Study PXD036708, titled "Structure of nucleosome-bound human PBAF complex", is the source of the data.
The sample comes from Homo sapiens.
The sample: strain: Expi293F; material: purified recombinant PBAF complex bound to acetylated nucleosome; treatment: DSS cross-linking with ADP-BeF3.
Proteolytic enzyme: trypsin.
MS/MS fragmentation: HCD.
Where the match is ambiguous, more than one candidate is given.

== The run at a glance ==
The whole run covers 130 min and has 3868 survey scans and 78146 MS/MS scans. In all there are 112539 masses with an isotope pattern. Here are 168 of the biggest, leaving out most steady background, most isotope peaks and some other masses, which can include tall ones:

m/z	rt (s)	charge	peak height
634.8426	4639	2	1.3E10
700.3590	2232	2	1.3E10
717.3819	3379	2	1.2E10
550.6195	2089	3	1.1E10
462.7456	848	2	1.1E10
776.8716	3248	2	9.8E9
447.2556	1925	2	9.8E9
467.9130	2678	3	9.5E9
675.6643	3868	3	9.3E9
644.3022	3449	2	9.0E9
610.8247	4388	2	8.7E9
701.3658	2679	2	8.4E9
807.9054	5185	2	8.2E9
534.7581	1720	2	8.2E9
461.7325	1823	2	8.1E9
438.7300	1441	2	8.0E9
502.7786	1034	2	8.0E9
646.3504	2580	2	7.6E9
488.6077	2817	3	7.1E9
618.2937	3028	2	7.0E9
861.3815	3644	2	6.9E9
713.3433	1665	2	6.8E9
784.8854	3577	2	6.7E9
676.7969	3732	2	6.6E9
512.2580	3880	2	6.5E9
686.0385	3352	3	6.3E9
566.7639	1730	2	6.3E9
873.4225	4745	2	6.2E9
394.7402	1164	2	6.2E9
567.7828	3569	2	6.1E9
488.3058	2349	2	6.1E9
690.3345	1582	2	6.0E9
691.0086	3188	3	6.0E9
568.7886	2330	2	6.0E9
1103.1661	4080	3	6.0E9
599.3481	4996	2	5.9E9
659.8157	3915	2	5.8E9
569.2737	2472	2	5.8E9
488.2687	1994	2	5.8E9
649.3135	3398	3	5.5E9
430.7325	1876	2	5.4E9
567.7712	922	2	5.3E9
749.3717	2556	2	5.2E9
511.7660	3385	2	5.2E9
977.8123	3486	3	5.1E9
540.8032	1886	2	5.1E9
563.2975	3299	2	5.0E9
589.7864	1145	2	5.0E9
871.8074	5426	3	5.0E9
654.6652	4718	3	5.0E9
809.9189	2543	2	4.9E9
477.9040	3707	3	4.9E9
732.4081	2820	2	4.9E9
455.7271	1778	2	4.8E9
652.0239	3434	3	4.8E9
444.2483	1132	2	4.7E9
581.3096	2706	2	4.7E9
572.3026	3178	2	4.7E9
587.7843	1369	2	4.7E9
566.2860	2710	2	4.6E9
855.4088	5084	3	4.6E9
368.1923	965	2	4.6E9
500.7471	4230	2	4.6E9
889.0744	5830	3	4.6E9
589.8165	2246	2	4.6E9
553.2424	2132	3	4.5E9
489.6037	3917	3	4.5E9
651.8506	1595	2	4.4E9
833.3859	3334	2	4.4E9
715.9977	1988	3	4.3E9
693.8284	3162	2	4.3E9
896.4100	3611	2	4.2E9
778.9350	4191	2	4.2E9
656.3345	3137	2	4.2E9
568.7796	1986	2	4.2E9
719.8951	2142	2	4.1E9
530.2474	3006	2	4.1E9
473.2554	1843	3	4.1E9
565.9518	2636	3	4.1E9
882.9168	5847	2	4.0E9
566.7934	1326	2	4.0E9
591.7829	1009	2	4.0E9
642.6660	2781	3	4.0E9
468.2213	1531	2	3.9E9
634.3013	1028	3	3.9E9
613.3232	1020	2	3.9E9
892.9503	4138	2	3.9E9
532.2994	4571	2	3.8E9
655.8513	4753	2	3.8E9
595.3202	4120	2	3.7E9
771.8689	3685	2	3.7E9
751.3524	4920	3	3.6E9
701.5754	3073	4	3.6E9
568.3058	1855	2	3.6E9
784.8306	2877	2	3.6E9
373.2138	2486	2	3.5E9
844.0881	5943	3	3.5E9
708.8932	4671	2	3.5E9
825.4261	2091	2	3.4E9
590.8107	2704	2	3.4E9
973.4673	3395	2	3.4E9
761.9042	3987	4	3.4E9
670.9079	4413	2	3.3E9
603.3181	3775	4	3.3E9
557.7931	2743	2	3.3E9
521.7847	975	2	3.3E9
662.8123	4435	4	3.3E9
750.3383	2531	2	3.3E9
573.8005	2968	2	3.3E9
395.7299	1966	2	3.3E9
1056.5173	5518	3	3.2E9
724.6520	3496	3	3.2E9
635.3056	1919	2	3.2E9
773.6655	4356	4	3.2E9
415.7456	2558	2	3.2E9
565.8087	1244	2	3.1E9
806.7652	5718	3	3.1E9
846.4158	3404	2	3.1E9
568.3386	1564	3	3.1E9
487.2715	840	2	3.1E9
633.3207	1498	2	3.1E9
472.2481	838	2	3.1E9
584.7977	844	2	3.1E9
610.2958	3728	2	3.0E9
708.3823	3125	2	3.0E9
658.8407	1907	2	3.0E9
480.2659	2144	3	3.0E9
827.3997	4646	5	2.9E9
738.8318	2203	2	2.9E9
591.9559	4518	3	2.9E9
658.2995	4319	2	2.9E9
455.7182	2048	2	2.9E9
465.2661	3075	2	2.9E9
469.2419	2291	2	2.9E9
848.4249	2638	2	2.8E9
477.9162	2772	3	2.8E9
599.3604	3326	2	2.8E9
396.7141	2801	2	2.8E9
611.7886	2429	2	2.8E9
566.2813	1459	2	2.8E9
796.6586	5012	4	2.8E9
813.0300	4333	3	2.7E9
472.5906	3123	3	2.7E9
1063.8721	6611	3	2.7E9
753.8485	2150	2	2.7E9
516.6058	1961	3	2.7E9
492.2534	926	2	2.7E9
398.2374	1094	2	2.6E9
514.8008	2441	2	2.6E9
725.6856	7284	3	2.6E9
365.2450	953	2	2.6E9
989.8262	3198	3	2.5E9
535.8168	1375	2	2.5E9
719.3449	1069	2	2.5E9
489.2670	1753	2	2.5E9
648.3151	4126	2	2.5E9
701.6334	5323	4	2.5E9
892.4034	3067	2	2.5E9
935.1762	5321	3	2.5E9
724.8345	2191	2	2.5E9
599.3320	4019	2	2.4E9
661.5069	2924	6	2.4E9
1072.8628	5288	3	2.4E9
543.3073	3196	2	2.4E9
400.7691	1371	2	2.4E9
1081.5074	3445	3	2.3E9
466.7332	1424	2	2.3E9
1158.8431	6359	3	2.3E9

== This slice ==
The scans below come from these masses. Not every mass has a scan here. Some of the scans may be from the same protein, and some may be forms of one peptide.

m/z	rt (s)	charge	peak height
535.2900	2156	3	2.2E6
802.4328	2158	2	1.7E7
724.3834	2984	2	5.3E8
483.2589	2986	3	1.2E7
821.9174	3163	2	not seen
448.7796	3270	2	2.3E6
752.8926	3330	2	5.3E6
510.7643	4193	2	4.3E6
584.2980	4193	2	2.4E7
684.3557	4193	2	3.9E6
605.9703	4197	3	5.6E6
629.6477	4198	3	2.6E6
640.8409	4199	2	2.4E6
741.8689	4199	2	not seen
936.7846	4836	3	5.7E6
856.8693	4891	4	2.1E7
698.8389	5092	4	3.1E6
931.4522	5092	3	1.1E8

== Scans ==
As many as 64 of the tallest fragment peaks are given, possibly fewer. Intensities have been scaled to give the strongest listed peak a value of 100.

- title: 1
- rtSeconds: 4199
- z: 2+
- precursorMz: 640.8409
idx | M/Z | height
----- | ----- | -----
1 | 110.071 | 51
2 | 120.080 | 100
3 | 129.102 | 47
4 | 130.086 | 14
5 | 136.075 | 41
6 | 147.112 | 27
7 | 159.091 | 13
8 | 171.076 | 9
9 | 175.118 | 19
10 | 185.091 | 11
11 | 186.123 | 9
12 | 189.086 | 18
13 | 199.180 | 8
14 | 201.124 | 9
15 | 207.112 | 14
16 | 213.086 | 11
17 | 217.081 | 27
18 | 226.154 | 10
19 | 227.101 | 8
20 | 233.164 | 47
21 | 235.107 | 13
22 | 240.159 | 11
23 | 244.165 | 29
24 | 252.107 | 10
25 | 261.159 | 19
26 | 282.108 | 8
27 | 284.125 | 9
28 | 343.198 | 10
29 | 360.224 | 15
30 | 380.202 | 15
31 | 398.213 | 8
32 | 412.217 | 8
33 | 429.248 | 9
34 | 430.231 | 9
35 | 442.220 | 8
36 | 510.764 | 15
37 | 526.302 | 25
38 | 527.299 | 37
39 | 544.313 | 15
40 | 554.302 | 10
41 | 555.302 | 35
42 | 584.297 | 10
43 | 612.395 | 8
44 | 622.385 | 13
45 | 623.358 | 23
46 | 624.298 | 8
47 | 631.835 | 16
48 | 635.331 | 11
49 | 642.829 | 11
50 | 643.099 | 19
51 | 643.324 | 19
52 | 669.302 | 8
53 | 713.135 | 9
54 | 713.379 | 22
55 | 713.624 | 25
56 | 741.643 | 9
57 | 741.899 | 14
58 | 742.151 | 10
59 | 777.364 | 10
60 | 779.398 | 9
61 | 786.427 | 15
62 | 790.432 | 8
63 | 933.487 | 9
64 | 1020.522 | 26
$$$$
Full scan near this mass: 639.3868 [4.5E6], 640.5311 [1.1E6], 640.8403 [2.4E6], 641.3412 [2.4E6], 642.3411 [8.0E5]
Best hit: LFSFYHNKPK
Confidence: high
Alternatives: none close
Fragment annotation:
y1 147.11
y2 244.17
y5 623.36
y6 786.43
y7 933.49
y8 1020.52
y8(2+) 510.76
y9(2+) 584.30
b2 261.16
y1-H2O 129.10
y1-NH3 130.09
y2-H2O 226.15
b6-H2O 777.36
a2 233.16
precursor-H2O(2+) 631.84
internal FS-CO 207.11
internal FS 235.11
internal HN 252.11
internal HNK 380.20
immonium H 110.07
immonium F 120.08
immonium Y 136.08

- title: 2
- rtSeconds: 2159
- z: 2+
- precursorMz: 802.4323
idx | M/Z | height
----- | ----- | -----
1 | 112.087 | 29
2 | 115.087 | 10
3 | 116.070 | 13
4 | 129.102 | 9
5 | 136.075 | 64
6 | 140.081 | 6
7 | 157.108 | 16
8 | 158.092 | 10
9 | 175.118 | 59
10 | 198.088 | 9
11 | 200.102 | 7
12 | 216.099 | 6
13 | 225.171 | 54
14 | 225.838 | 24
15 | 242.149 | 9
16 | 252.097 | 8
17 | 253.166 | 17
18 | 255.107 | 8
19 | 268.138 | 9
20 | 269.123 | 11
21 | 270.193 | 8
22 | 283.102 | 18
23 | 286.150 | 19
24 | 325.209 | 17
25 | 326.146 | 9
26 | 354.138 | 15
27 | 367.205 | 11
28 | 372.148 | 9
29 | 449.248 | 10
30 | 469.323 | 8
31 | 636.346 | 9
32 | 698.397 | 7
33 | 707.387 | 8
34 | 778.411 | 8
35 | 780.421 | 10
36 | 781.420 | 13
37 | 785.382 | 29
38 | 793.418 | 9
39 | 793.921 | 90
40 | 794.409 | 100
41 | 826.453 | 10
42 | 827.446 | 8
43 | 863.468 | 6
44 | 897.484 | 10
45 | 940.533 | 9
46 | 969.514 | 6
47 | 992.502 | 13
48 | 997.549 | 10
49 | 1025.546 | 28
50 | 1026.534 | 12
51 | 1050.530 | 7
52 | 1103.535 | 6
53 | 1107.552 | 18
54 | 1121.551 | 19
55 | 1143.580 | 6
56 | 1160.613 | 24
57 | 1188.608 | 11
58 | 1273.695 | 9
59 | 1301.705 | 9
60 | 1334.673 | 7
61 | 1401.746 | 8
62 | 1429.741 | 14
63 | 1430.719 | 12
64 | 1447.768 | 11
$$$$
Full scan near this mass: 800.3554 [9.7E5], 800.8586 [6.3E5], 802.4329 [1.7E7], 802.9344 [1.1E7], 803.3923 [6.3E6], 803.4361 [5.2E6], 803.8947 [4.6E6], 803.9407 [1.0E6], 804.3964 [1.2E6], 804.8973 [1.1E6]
Best hit: RINLGGSQAAGYLQR
Confidence: high
Alternatives: none close
Fragment annotation:
y1 175.12
y5 636.35
y6 707.39
y7 778.41
y10 1050.53
y11 1107.55
y13 1334.67
y14 1447.77
b2 270.19
b7 698.40
b8 826.45
b9 897.48
b9(2+) 449.25
b11 1025.55
b12 1188.61
b13 1301.71
b14 1429.74
y1-H2O 157.11
y1-NH3 158.09
y2-NH3 286.15
y14-NH3 1430.72
b2-NH3 253.17
b3-NH3 367.21
a11 997.55
a12 1160.61
a13 1273.70
precursor-H2O(2+) 793.42
precursor-NH3(2+) 793.92
internal SQ-H2O 198.09
internal QA 200.10
internal SQ 216.10
internal LQ 242.15
immonium R-NH3 112.09
immonium Y 136.08

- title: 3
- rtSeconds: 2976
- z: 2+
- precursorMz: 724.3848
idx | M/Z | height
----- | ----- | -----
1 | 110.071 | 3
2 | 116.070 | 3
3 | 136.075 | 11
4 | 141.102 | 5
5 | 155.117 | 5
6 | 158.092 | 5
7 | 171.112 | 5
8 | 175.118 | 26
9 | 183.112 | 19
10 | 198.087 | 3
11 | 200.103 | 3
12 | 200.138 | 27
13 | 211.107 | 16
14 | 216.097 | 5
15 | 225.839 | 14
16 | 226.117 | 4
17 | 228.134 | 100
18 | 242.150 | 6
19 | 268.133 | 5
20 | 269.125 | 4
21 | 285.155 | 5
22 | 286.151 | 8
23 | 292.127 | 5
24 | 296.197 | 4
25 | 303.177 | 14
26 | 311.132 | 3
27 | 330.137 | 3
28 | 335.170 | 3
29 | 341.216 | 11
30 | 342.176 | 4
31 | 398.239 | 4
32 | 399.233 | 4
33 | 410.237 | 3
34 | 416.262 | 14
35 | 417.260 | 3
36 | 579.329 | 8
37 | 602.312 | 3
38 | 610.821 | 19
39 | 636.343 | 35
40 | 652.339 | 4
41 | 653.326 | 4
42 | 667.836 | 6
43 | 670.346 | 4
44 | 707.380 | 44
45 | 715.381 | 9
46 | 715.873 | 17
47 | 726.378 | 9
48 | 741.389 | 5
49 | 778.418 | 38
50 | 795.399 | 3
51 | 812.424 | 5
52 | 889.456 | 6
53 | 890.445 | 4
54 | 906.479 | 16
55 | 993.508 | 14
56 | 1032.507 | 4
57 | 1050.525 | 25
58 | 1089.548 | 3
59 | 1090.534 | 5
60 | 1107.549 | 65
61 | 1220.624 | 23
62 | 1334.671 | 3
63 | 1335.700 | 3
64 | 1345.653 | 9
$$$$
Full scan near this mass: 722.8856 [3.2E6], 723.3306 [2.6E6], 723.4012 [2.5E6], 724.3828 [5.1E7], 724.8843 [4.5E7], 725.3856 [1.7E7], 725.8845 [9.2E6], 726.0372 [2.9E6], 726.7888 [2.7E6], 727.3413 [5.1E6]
Compared with scan 2, this peptide measures about 156.10 Da lighter. Shared peaks include scan 2's y1, y5, y6, y7, y10, y11 and y13. Shifted by that mass: scan 2's b8 to 670.35 (b7 here), b9 to 741.39 (b8 here), b12 to 1032.51 (b11 here).
Best hit: INLGGSQAAGYLQR
Confidence: high
Alternatives: none close
Fragment annotation:
y1 175.12
y2 303.18
y3 416.26
y4 579.33
y5 636.34
y6 707.38
y7 778.42
y8 906.48
y9 993.51
y10 1050.53
y11 1107.55
y12 1220.62
y12(2+) 610.82
y13 1334.67
y13(2+) 667.84
b2 228.13
b3 341.22
b4 398.24
b7 670.35
b8 741.39
b9 812.42
b11 1032.51
y1-NH3 158.09
y2-NH3 286.15
y3-NH3 399.23
y8-NH3 889.46
y11-H2O 1089.55
y11-NH3 1090.53
y12-NH3(2+) 602.31
b2-NH3 211.11
b7-H2O 652.34
b7-NH3 653.33
b9-NH3 795.40
a2 200.14
precursor-H2O(2+) 715.38
precursor-NH3(2+) 715.87
internal LG 171.11
internal SQ-H2O 198.09
internal QA 200.10
internal SQ 216.10
internal LQ 242.15
internal NLG 285.16
internal AGY 292.13
internal GGSQ 330.14
internal NLGG 342.18
immonium Y 136.08

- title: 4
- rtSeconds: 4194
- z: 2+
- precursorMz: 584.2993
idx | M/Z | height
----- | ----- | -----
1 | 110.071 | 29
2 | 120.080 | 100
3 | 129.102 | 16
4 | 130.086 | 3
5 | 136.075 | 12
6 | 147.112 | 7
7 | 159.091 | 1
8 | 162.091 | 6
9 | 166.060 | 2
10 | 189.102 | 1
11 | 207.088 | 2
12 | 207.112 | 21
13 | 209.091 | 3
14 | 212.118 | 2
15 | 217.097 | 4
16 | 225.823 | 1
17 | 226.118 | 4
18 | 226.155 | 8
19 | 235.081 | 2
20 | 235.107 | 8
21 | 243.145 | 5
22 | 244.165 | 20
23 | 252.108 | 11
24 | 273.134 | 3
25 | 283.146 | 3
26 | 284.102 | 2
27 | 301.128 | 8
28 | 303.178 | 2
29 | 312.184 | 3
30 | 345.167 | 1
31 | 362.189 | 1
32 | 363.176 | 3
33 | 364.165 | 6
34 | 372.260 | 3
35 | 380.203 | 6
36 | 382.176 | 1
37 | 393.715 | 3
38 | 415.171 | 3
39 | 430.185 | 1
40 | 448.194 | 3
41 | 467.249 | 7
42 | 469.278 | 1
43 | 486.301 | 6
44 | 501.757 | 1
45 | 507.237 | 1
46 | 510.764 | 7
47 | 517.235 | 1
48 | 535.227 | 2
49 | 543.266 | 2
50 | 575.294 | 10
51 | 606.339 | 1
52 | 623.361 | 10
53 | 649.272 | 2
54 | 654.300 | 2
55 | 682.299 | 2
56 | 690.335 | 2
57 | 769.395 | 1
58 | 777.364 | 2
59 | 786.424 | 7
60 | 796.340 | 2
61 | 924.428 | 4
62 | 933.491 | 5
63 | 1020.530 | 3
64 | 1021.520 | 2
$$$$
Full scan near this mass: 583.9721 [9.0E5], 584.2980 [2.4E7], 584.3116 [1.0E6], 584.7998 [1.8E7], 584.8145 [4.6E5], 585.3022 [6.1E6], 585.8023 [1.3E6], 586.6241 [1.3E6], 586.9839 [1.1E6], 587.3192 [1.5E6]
Compared with scan 1, the neutral mass is about 113.08 Da lighter. Shared peaks include scan 1's y1, y2, y5, y6, y7, y8 and y8(2+).
Best hit: FSFYHNKPK
Confidence: high
Alternatives: none close
Fragment annotation:
y1 147.11
y2 244.17
y3 372.26
y4 486.30
y5 623.36
y5(2+) 312.18
y6 786.42
y6(2+) 393.72
y7 933.49
y7(2+) 467.25
y8 1020.53
y8(2+) 510.76
b2 235.11
b3 382.18
b5 682.30
b6 796.34
b7 924.43
y1-H2O 129.10
y1-NH3 130.09
y2-H2O 226.16
y4-NH3 469.28
y5-NH3 606.34
y6-NH3 769.40
y8-H2O(2+) 501.76
b2-H2O 217.10
b3-H2O 364.17
a2 207.11
a5 654.30
precursor-H2O(2+) 575.29
internal NK 243.15
internal HN 252.11
internal YH-CO 273.13
internal YH 301.13
internal HNK 380.20
internal YHN 415.17
internal FYH 448.19
internal SFYH 535.23
internal YHNK 543.27
immonium H 110.07
immonium F 120.08
immonium Y 136.08

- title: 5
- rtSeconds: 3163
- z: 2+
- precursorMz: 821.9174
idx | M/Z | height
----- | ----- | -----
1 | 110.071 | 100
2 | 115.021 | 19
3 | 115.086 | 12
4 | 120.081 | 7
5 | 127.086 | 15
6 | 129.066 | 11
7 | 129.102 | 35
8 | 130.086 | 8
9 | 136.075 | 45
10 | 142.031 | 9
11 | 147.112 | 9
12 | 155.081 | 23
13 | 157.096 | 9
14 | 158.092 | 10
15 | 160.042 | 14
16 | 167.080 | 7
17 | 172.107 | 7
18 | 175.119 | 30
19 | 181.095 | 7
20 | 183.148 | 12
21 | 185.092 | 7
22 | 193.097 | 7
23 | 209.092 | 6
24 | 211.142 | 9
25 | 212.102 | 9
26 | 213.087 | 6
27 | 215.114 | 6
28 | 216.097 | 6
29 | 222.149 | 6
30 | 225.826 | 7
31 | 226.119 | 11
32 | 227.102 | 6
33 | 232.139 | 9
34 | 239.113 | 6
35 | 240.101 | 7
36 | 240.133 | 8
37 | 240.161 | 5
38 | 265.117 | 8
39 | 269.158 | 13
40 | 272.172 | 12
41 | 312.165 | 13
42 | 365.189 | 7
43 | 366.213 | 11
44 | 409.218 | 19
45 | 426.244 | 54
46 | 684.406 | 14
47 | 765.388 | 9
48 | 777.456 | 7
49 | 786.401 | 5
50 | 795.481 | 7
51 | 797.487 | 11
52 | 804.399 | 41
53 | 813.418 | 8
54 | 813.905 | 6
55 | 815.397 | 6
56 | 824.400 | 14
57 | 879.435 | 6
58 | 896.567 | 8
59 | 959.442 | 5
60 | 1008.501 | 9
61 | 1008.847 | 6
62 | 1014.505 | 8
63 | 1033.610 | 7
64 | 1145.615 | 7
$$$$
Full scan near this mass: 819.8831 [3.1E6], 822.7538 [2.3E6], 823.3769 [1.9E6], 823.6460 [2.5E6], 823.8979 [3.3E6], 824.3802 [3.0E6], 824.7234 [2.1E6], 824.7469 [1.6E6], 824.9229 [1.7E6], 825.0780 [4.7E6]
Best hit: GYQC[Carbamidomethyl]THVLPILEGR
Confidence: medium
Alternatives: none close
Fragment annotation:
y1 175.12
y2 232.14
y6 684.41
y7 797.49
y8 896.57
y9 1033.61
b8 959.44
y1-NH3 158.09
y2-NH3 215.11
a2 193.10
precursor-NH3(2+) 813.42
immonium H 110.07
immonium Y 136.08

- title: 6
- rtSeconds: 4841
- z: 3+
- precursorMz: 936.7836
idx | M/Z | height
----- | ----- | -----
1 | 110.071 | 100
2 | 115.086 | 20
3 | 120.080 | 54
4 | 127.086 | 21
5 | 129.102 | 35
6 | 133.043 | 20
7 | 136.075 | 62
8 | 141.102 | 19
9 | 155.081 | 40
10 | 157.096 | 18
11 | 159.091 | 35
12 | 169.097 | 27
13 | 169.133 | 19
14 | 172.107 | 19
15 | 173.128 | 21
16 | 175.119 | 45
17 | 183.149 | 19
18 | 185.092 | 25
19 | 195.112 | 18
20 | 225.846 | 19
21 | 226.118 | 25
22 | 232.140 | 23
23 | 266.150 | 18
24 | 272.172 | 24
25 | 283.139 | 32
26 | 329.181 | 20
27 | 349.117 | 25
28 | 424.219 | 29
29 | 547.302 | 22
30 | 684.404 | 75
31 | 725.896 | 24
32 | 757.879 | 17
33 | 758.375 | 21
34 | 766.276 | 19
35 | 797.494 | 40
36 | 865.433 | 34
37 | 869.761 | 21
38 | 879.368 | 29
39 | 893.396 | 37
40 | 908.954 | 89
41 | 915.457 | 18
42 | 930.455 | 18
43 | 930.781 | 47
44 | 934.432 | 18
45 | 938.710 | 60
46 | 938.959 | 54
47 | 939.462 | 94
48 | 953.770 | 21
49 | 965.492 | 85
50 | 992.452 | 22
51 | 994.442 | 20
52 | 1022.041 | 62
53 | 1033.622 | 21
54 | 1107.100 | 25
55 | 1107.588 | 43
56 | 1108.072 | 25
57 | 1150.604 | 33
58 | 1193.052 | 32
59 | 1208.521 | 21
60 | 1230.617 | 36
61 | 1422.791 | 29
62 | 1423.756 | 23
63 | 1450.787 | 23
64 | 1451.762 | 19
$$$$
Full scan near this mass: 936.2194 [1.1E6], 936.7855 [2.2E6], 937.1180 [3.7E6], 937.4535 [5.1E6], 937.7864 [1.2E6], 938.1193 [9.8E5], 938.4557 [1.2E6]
Best hit: NSM[Oxidation]C[Carbamidomethyl]SGLIISSGYQC[Carbamidomethyl]THVLPILEGR
Confidence: high
Alternatives: none close
Fragment annotation:
y1 175.12
y2 232.14
y6 684.40
y7 797.49
y9 1033.62
y15(2+) 865.43
y16(2+) 908.95
y17(2+) 965.49
y18(2+) 1022.04
y20(2+) 1107.10
y21(2+) 1150.60
y22(2+) 1230.62
y23(3+) 869.76
b3 349.12
b7 766.28
b8 879.37
b9 992.45
precursor-CH4SO(3+) 915.46
precursor-H2O(3+) 930.78
immonium H 110.07
immonium C(cam) 133.04
immonium Y 136.08

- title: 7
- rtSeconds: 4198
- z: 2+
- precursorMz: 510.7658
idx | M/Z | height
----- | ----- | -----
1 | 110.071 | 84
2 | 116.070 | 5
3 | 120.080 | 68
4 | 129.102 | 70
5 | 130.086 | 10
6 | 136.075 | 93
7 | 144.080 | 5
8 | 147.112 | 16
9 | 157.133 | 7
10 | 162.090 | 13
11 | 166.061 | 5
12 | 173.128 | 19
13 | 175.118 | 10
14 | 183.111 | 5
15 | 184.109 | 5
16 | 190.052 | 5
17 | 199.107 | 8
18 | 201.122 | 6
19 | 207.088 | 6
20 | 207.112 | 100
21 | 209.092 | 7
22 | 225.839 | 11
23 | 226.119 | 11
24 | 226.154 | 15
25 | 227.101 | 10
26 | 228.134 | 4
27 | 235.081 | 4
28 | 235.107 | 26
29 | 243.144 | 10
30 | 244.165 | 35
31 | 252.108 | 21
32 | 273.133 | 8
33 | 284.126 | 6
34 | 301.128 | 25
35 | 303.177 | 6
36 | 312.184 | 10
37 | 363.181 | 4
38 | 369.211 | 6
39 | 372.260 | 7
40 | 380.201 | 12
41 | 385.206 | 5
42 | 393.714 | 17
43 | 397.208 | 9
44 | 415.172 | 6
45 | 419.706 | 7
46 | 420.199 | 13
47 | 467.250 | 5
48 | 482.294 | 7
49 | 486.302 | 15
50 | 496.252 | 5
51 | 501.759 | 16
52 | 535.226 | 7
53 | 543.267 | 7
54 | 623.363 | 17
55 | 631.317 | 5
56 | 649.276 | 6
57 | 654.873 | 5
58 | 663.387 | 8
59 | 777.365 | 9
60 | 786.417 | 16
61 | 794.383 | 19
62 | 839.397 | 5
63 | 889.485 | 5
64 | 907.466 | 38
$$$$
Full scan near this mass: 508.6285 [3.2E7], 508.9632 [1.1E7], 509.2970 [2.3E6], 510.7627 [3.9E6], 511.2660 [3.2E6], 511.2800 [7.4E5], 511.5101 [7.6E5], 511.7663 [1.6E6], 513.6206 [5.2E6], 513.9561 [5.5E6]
Compared with scan 4, the neutral mass is about 147.07 Da lighter. The two peak together, so the shorter may have broken off the longer in the ion source. Recurring here: scan 4's y2, y3, y4, y5, y5(2+), y6, y6(2+) and y7(2+). Shifted by that mass: scan 4's b3 to 235.11 (b2 here), b5 to 535.23 (b4 here), b6 to 649.28 (b5 here), b7 to 777.37 (b6 here).
Best hit: SFYHNKPK
Confidence: high
Alternatives: none close
Fragment annotation:
y1 147.11
y2 244.17
y3 372.26
y4 486.30
y5 623.36
y5(2+) 312.18
y6 786.42
y6(2+) 393.71
y7(2+) 467.25
b2 235.11
b4 535.23
b5 649.28
b6 777.37
y1-H2O 129.10
y1-NH3 130.09
y2-H2O 226.15
y6-NH3(2+) 385.21
a2 207.11
precursor-H2O(2+) 501.76
internal NK 243.14
internal HN 252.11
internal YH-CO 273.13
internal YH 301.13
internal HNK 380.20
internal YHN 415.17
internal YHNK 543.27
immonium H 110.07
immonium F 120.08
immonium Y 136.08

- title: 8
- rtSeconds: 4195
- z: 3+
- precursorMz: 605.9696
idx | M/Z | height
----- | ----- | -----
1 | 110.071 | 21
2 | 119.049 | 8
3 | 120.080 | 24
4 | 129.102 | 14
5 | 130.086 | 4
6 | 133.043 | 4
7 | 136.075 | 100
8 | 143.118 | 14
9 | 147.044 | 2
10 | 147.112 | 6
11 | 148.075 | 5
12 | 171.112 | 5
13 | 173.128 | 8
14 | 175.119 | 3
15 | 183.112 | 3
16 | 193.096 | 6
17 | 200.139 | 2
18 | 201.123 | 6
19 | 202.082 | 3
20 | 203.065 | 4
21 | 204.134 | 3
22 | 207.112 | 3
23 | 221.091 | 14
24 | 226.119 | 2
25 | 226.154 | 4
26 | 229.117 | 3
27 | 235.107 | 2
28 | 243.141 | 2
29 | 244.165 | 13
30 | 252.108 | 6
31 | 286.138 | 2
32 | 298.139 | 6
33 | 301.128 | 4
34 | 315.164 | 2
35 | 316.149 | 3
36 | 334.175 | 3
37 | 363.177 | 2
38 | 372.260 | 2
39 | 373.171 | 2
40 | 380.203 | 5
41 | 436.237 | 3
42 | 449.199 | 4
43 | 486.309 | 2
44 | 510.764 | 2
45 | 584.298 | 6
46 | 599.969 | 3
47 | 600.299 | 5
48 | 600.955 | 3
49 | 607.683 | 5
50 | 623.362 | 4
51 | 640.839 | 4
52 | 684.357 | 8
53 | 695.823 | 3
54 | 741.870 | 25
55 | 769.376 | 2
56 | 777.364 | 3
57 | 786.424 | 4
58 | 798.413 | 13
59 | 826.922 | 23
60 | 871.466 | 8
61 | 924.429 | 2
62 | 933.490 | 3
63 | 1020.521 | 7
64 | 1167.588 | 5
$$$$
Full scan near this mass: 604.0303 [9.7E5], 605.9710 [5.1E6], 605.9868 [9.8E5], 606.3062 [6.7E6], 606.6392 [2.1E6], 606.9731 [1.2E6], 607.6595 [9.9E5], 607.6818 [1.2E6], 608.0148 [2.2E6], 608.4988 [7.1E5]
Against scan 1, this peptide measures about 535.22 Da heavier. Shared peaks include that scan's y1, y2, y5, y6, y7, y8, y8(2+) and y9(2+).
Best hit: YGIDSLFSFYHNKPK
Confidence: high
Alternatives: none close
Fragment annotation:
y1 147.11
y2 244.17
y3 372.26
y5 623.36
y6 786.42
y7 933.49
y8 1020.52
y8(2+) 510.76
y9 1167.59
y9(2+) 584.30
y10(2+) 640.84
y11(2+) 684.36
y12(2+) 741.87
y13(2+) 798.41
y14(2+) 826.92
b2 221.09
b3 334.18
b4 449.20
y1-H2O 129.10
y1-NH3 130.09
y2-H2O 226.15
a2 193.10
precursor-H2O(3+) 599.97
precursor-NH3(3+) 600.30
internal GI-CO 143.12
internal GI 171.11
internal SL-CO 173.13
internal SL-H2O 183.11
internal SL 201.12
internal DS 203.07
internal FS-CO 207.11
internal ID 229.12
internal FS 235.11
internal HN 252.11
internal GID 286.14
internal IDS-H2O 298.14
internal YH 301.13
internal IDS 316.15
internal GIDS 373.17
internal HNK 380.20
immonium H 110.07
immonium F 120.08
immonium Y 136.08

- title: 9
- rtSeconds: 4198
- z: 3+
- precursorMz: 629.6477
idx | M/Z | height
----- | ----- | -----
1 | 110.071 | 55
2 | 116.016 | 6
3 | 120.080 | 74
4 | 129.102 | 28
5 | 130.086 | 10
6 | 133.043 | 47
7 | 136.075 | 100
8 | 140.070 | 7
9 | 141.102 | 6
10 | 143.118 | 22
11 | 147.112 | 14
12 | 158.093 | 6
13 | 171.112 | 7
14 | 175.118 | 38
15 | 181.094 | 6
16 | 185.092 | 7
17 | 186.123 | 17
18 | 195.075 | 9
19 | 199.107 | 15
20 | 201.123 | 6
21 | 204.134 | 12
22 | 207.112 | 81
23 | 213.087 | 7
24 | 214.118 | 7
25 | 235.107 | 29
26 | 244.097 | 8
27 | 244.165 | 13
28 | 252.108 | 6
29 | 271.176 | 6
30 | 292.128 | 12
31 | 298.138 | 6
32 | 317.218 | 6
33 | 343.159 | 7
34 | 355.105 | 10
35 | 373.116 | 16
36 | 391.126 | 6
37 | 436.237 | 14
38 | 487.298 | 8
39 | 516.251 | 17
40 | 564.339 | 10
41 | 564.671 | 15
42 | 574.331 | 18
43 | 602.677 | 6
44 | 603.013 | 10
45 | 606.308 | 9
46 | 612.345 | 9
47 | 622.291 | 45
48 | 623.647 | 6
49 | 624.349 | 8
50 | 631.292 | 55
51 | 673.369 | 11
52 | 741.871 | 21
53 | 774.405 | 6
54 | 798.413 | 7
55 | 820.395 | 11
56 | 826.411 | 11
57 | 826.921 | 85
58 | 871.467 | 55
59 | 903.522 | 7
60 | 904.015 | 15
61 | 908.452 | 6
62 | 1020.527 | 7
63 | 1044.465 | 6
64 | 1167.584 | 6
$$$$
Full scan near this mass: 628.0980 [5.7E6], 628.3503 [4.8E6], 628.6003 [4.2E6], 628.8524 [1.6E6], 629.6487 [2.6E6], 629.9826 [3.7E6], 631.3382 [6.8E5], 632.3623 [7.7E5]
Relative to scan 8, this peptide measures about 71.03 Da heavier. The peaks in common include scan 8's y1, y2, y8, y9, y12(2+), y13(2+) and y14(2+). Shifted by that mass: scan 8's b2 to 292.13 (b3 here).
Best hit: AYGIDSLFSFYHNKPK
Confidence: high
Alternatives: none close
Fragment annotation:
y1 147.11
y2 244.17
y8 1020.53
y9 1167.58
y12(2+) 741.87
y13(2+) 798.41
y14(2+) 826.92
y15(2+) 908.45
b2 235.11
b3 292.13
y1-H2O 129.10
y1-NH3 130.09
a2 207.11
precursor-H2O(3+) 623.65
internal GI-CO 143.12
internal GI 171.11
internal SL 201.12
internal HN 252.11
immonium H 110.07
immonium F 120.08
immonium Y 136.08

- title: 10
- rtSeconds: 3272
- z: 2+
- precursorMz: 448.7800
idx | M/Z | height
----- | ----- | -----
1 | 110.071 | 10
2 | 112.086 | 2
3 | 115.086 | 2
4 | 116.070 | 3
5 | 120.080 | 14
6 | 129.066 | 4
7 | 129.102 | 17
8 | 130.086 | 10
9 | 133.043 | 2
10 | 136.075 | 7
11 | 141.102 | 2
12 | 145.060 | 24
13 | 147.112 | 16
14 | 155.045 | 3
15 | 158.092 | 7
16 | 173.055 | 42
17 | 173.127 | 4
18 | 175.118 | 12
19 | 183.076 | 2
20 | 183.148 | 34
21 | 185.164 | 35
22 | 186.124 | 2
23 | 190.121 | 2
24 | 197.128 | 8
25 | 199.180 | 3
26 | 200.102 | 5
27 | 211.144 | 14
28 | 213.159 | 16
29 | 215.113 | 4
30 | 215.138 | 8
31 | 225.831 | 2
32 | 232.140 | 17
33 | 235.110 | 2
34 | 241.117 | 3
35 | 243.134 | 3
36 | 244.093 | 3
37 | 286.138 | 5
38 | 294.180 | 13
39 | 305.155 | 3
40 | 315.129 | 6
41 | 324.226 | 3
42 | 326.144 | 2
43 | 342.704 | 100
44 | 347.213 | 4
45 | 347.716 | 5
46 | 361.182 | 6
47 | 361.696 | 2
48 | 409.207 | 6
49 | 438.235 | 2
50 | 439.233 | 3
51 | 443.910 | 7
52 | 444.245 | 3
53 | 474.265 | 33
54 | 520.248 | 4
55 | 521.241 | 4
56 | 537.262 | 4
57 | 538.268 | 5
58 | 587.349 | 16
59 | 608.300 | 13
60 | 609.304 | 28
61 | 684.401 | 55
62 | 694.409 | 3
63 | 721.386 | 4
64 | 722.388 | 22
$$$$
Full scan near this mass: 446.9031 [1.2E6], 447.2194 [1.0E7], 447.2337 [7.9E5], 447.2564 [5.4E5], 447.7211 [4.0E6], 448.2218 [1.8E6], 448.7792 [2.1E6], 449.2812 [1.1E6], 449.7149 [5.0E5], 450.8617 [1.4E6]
Compared with scan 6, this peptide measures about 1911.78 Da lighter. Shared peaks include that scan's y1, y2 and y6.
Best hit: VLPILEGR
Confidence: high
Alternatives: none close
Fragment annotation:
y1 175.12
y2 232.14
y3 361.18
y4 474.27
y5 587.35
y5(2+) 294.18
y6 684.40
y6(2+) 342.70
b2 213.16
y1-NH3 158.09
y2-NH3 215.11
a2 185.16
internal LP-CO 183.15
internal LP 211.14
internal LE-CO 215.14
internal LE 243.13
internal LPI 324.23
immonium R-NH3 112.09

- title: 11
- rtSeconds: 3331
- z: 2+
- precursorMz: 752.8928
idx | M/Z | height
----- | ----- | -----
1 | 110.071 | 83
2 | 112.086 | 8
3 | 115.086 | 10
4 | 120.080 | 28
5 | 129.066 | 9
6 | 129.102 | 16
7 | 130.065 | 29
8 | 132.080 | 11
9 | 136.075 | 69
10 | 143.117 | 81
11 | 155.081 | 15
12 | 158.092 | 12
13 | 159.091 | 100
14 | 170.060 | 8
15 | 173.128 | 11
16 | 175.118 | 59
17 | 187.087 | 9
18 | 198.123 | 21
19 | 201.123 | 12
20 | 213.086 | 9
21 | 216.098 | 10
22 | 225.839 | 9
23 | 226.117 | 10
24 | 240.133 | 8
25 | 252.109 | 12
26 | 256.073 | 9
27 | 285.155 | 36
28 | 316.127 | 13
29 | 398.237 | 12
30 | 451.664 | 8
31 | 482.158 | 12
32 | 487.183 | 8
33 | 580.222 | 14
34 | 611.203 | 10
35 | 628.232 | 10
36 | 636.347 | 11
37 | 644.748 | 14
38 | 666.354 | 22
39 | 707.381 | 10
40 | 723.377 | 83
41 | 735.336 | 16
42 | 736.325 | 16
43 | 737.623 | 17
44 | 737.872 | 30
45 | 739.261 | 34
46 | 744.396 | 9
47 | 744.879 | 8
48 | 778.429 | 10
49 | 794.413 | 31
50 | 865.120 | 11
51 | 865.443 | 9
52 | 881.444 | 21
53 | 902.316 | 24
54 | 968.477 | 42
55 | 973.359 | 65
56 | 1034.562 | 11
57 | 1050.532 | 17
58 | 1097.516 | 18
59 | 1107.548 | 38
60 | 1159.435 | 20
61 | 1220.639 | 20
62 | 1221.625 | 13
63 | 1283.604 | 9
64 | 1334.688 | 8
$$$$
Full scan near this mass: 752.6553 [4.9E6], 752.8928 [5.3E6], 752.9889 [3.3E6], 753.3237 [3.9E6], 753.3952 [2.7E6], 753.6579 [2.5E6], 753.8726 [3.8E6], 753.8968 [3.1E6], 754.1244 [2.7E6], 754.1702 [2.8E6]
Relative to scan 3, this peptide measures about 57.02 Da heavier. Shared peaks include scan 3's y1, y5, y6, y7, y10, y11, y12 and y13. Shifted by that mass: that scan's b2 to 285.16, b3 to 398.24.
Best hit: [Carbamidomethyl]-INLGGSQAAGYLQR
Confidence: fairly high
Alternatives: none close
Fragment annotation:
y1 175.12
y5 636.35
y6 707.38
y7 778.43
y10 1050.53
y11 1107.55
y12 1220.64
y13 1334.69
b2 285.16
b3 398.24
y1-NH3 158.09
a1 143.12
immonium R-NH3 112.09
immonium Y 136.08

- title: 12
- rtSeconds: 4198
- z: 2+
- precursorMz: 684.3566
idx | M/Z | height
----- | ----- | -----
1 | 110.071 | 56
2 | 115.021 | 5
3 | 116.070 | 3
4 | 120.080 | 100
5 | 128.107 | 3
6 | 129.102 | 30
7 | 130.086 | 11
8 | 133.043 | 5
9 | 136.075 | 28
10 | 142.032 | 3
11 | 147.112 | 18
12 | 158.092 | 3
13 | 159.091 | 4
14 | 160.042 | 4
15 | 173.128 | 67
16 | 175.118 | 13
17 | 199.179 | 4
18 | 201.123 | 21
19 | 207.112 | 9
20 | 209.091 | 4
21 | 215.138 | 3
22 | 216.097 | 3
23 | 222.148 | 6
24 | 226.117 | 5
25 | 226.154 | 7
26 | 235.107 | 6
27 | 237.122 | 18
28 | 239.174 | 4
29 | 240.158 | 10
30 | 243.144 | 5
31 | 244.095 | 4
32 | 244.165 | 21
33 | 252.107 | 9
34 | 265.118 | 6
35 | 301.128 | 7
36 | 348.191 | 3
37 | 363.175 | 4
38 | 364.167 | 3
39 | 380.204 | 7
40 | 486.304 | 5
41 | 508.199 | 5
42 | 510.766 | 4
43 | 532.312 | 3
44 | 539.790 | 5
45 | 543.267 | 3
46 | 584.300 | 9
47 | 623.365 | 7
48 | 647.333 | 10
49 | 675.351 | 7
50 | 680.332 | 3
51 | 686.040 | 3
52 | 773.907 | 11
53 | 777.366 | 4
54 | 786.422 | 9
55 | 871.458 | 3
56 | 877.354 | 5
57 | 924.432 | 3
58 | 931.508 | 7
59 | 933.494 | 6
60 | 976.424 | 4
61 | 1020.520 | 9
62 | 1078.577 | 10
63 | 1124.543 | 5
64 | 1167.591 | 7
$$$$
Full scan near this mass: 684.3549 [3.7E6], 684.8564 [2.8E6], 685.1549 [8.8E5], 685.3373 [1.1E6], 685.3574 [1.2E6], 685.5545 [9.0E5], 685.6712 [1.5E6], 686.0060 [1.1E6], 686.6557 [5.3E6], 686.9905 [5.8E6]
Relative to scan 1, this peptide measures about 87.03 Da heavier. Recurring here: scan 1's y1, y2, y5, y6, y7, y8, y8(2+) and y9(2+). Shifted by that mass: that scan's b2 to 348.19 (b3 here).
Best hit: SLFSFYHNKPK
Confidence: high
Alternatives: none close
Fragment annotation:
y1 147.11
y2 244.17
y4 486.30
y5 623.37
y6 786.42
y7 933.49
y8 1020.52
y8(2+) 510.77
y9 1167.59
y9(2+) 584.30
b2 201.12
b3 348.19
b9 1124.54
y1-H2O 129.10
y1-NH3 130.09
y2-H2O 226.15
a2 173.13
precursor-H2O(2+) 675.35
internal FS-CO 207.11
internal FS 235.11
internal NK 243.14
internal HN 252.11
internal YH 301.13
internal HNK 380.20
internal YHNK 543.27
immonium H 110.07
immonium F 120.08
immonium Y 136.08

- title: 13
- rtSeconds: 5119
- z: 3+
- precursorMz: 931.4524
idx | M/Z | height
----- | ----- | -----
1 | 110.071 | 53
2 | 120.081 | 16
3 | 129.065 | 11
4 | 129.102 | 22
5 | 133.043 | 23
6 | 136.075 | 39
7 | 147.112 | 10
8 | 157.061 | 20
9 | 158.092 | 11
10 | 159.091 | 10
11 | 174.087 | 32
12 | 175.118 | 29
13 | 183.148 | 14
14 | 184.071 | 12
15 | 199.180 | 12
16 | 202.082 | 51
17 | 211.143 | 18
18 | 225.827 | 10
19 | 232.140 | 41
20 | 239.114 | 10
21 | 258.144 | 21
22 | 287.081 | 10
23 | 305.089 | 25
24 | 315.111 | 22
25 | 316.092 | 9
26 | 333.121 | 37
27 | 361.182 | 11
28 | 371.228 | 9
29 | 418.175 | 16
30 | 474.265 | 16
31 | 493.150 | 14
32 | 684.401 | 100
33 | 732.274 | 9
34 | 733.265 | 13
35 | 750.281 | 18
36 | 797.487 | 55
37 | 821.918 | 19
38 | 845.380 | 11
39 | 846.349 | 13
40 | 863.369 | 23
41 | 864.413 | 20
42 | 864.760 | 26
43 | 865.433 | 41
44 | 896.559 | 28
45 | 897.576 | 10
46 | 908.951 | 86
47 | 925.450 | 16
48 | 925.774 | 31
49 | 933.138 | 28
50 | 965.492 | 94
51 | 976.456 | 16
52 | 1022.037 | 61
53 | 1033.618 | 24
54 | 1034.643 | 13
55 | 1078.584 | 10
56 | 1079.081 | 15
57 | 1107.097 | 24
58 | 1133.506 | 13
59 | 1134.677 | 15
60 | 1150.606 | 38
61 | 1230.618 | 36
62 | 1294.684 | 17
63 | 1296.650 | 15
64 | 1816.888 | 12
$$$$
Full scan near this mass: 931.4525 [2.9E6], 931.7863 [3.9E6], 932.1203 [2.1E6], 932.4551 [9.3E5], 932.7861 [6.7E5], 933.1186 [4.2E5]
Against scan 6, this peptide measures about 15.99 Da lighter. Recurring here: scan 6's y9, y15(2+), y16(2+), y17(2+), y18(2+), y20(2+), y21(2+) and y22(2+). Moved by the same mass: that scan's b3 to 333.12, b7 to 750.28, b8 to 863.37, b9 to 976.46.
Best hit: NSMC[Carbamidomethyl]SGLIISSGYQC[Carbamidomethyl]THVLPILEGR
Confidence: high
Alternatives: none close
Fragment annotation:
y1 175.12
y2 232.14
y3 361.18
y4 474.27
y6 684.40
y7 797.49
y8 896.56
y9 1033.62
y11 1294.68
y14(2+) 821.92
y15(2+) 865.43
y16 1816.89
y16(2+) 908.95
y17(2+) 965.49
y18(2+) 1022.04
y19(2+) 1078.58
y20(2+) 1107.10
y21(2+) 1150.61
y22(2+) 1230.62
b2 202.08
b3 333.12
b4 493.15
b7 750.28
b8 863.37
b9 976.46
y1-NH3 158.09
b2-H2O 184.07
b3-H2O 315.11
b3-NH3 316.09
b7-H2O 732.27
b7-NH3 733.27
b8-NH3 846.35
b11-NH3 1133.51
a2 174.09
precursor-H2O(3+) 925.45
precursor-NH3(3+) 925.77
internal LP-CO 183.15
internal LP 211.14
internal TH 239.11
internal SGL 258.14
internal C[Carbamidomethyl]SG-H2O 287.08
internal C[Carbamidomethyl]SG 305.09
internal SGLI 371.23
internal C[Carbamidomethyl]SGL 418.18
immonium H 110.07
immonium C(cam) 133.04
immonium Y 136.08
y19(2+) M+1 1079.08

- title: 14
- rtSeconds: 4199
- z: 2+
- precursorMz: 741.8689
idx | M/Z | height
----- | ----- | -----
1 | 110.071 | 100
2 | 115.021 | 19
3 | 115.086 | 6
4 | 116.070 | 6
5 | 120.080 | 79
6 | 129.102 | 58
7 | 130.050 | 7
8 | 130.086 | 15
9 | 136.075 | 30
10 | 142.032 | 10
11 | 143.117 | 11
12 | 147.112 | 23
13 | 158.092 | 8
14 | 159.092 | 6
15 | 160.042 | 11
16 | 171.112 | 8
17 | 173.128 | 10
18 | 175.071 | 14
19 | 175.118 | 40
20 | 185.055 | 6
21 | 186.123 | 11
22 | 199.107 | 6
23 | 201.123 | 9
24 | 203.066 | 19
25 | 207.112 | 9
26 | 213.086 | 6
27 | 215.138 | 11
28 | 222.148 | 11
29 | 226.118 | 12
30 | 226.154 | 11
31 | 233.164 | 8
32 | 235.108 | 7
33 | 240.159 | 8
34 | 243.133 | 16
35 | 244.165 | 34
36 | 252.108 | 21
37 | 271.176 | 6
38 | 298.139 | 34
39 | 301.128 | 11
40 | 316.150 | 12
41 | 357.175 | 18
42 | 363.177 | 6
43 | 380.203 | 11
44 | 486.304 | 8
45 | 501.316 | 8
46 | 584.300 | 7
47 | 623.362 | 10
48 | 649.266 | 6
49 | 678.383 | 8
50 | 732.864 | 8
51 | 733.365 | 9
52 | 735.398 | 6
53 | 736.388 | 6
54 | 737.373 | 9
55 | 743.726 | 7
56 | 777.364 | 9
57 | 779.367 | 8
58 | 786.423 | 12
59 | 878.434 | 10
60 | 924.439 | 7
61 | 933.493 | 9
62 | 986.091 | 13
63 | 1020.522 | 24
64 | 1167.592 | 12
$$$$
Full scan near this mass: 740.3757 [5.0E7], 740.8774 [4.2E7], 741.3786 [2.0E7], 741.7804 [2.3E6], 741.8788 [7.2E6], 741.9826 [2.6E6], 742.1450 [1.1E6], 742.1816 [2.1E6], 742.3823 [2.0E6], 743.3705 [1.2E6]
Against scan 12, this peptide measures about 115.02 Da heavier. Shared peaks include that scan's y2, y4, y5, y6, y7, y8, y9 and y9(2+). Moved by the same mass: that scan's b2 to 316.15 (b3 here).
Best hit: DSLFSFYHNKPK
Confidence: high
Alternatives: none close
Fragment annotation:
y1 147.11
y2 244.17
y4 486.30
y5 623.36
y6 786.42
y7 933.49
y8 1020.52
y9 1167.59
y9(2+) 584.30
b2 203.07
b3 316.15
y1-H2O 129.10
y1-NH3 130.09
y2-H2O 226.15
b2-H2O 185.06
b3-H2O 298.14
a2 175.07
precursor-H2O(2+) 732.86
internal SL-CO 173.13
internal SL 201.12
internal FS-CO 207.11
internal FS 235.11
internal HN 252.11
internal YH 301.13
internal HNK 380.20
immonium H 110.07
immonium F 120.08
immonium Y 136.08
precursor-H2O(2+) M+1 733.37

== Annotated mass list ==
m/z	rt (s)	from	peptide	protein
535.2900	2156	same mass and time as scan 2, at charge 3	RINLGGSQAAGYLQR	ACTR5
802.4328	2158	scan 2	RINLGGSQAAGYLQR	ACTR5
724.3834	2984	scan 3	INLGGSQAAGYLQR	ACTR5
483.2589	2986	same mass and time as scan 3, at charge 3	INLGGSQAAGYLQR	ACTR5
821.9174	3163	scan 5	GYQC[Carbamidomethyl]THVLPILEGR (uncertain)	ACTR5, if the peptide is right
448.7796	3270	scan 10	VLPILEGR	ACTR5
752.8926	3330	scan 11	[Carbamidomethyl]-INLGGSQAAGYLQR	ACTR5
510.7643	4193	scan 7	SFYHNKPK	ACTR5
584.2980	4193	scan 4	FSFYHNKPK	ACTR5
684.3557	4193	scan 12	SLFSFYHNKPK	ACTR5
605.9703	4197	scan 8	YGIDSLFSFYHNKPK	ACTR5
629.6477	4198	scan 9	AYGIDSLFSFYHNKPK	ACTR5
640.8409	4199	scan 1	LFSFYHNKPK	ACTR5
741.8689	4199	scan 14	DSLFSFYHNKPK	ACTR5
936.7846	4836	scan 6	NSM[Oxidation]C[Carbamidomethyl]SGLIISSGYQC[Carbamidomethyl]THVLPILEGR	ACTR5
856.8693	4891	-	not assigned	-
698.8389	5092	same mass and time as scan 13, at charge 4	NSMC[Carbamidomethyl]SGLIISSGYQC[Carbamidomethyl]THVLPILEGR	ACTR5
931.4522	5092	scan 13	NSMC[Carbamidomethyl]SGLIISSGYQC[Carbamidomethyl]THVLPILEGR	ACTR5

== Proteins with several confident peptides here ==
- Scans 1, 2, 3, 4, 6, 7, 8, 9, 10, 11, 12, 13 and 14: 11 peptides of Actin-related protein 5 (ACTR5, Q9H9F9). These scans cover residues 162-202 and 210-224 of its 607 residues. Scan 5 may belong here too.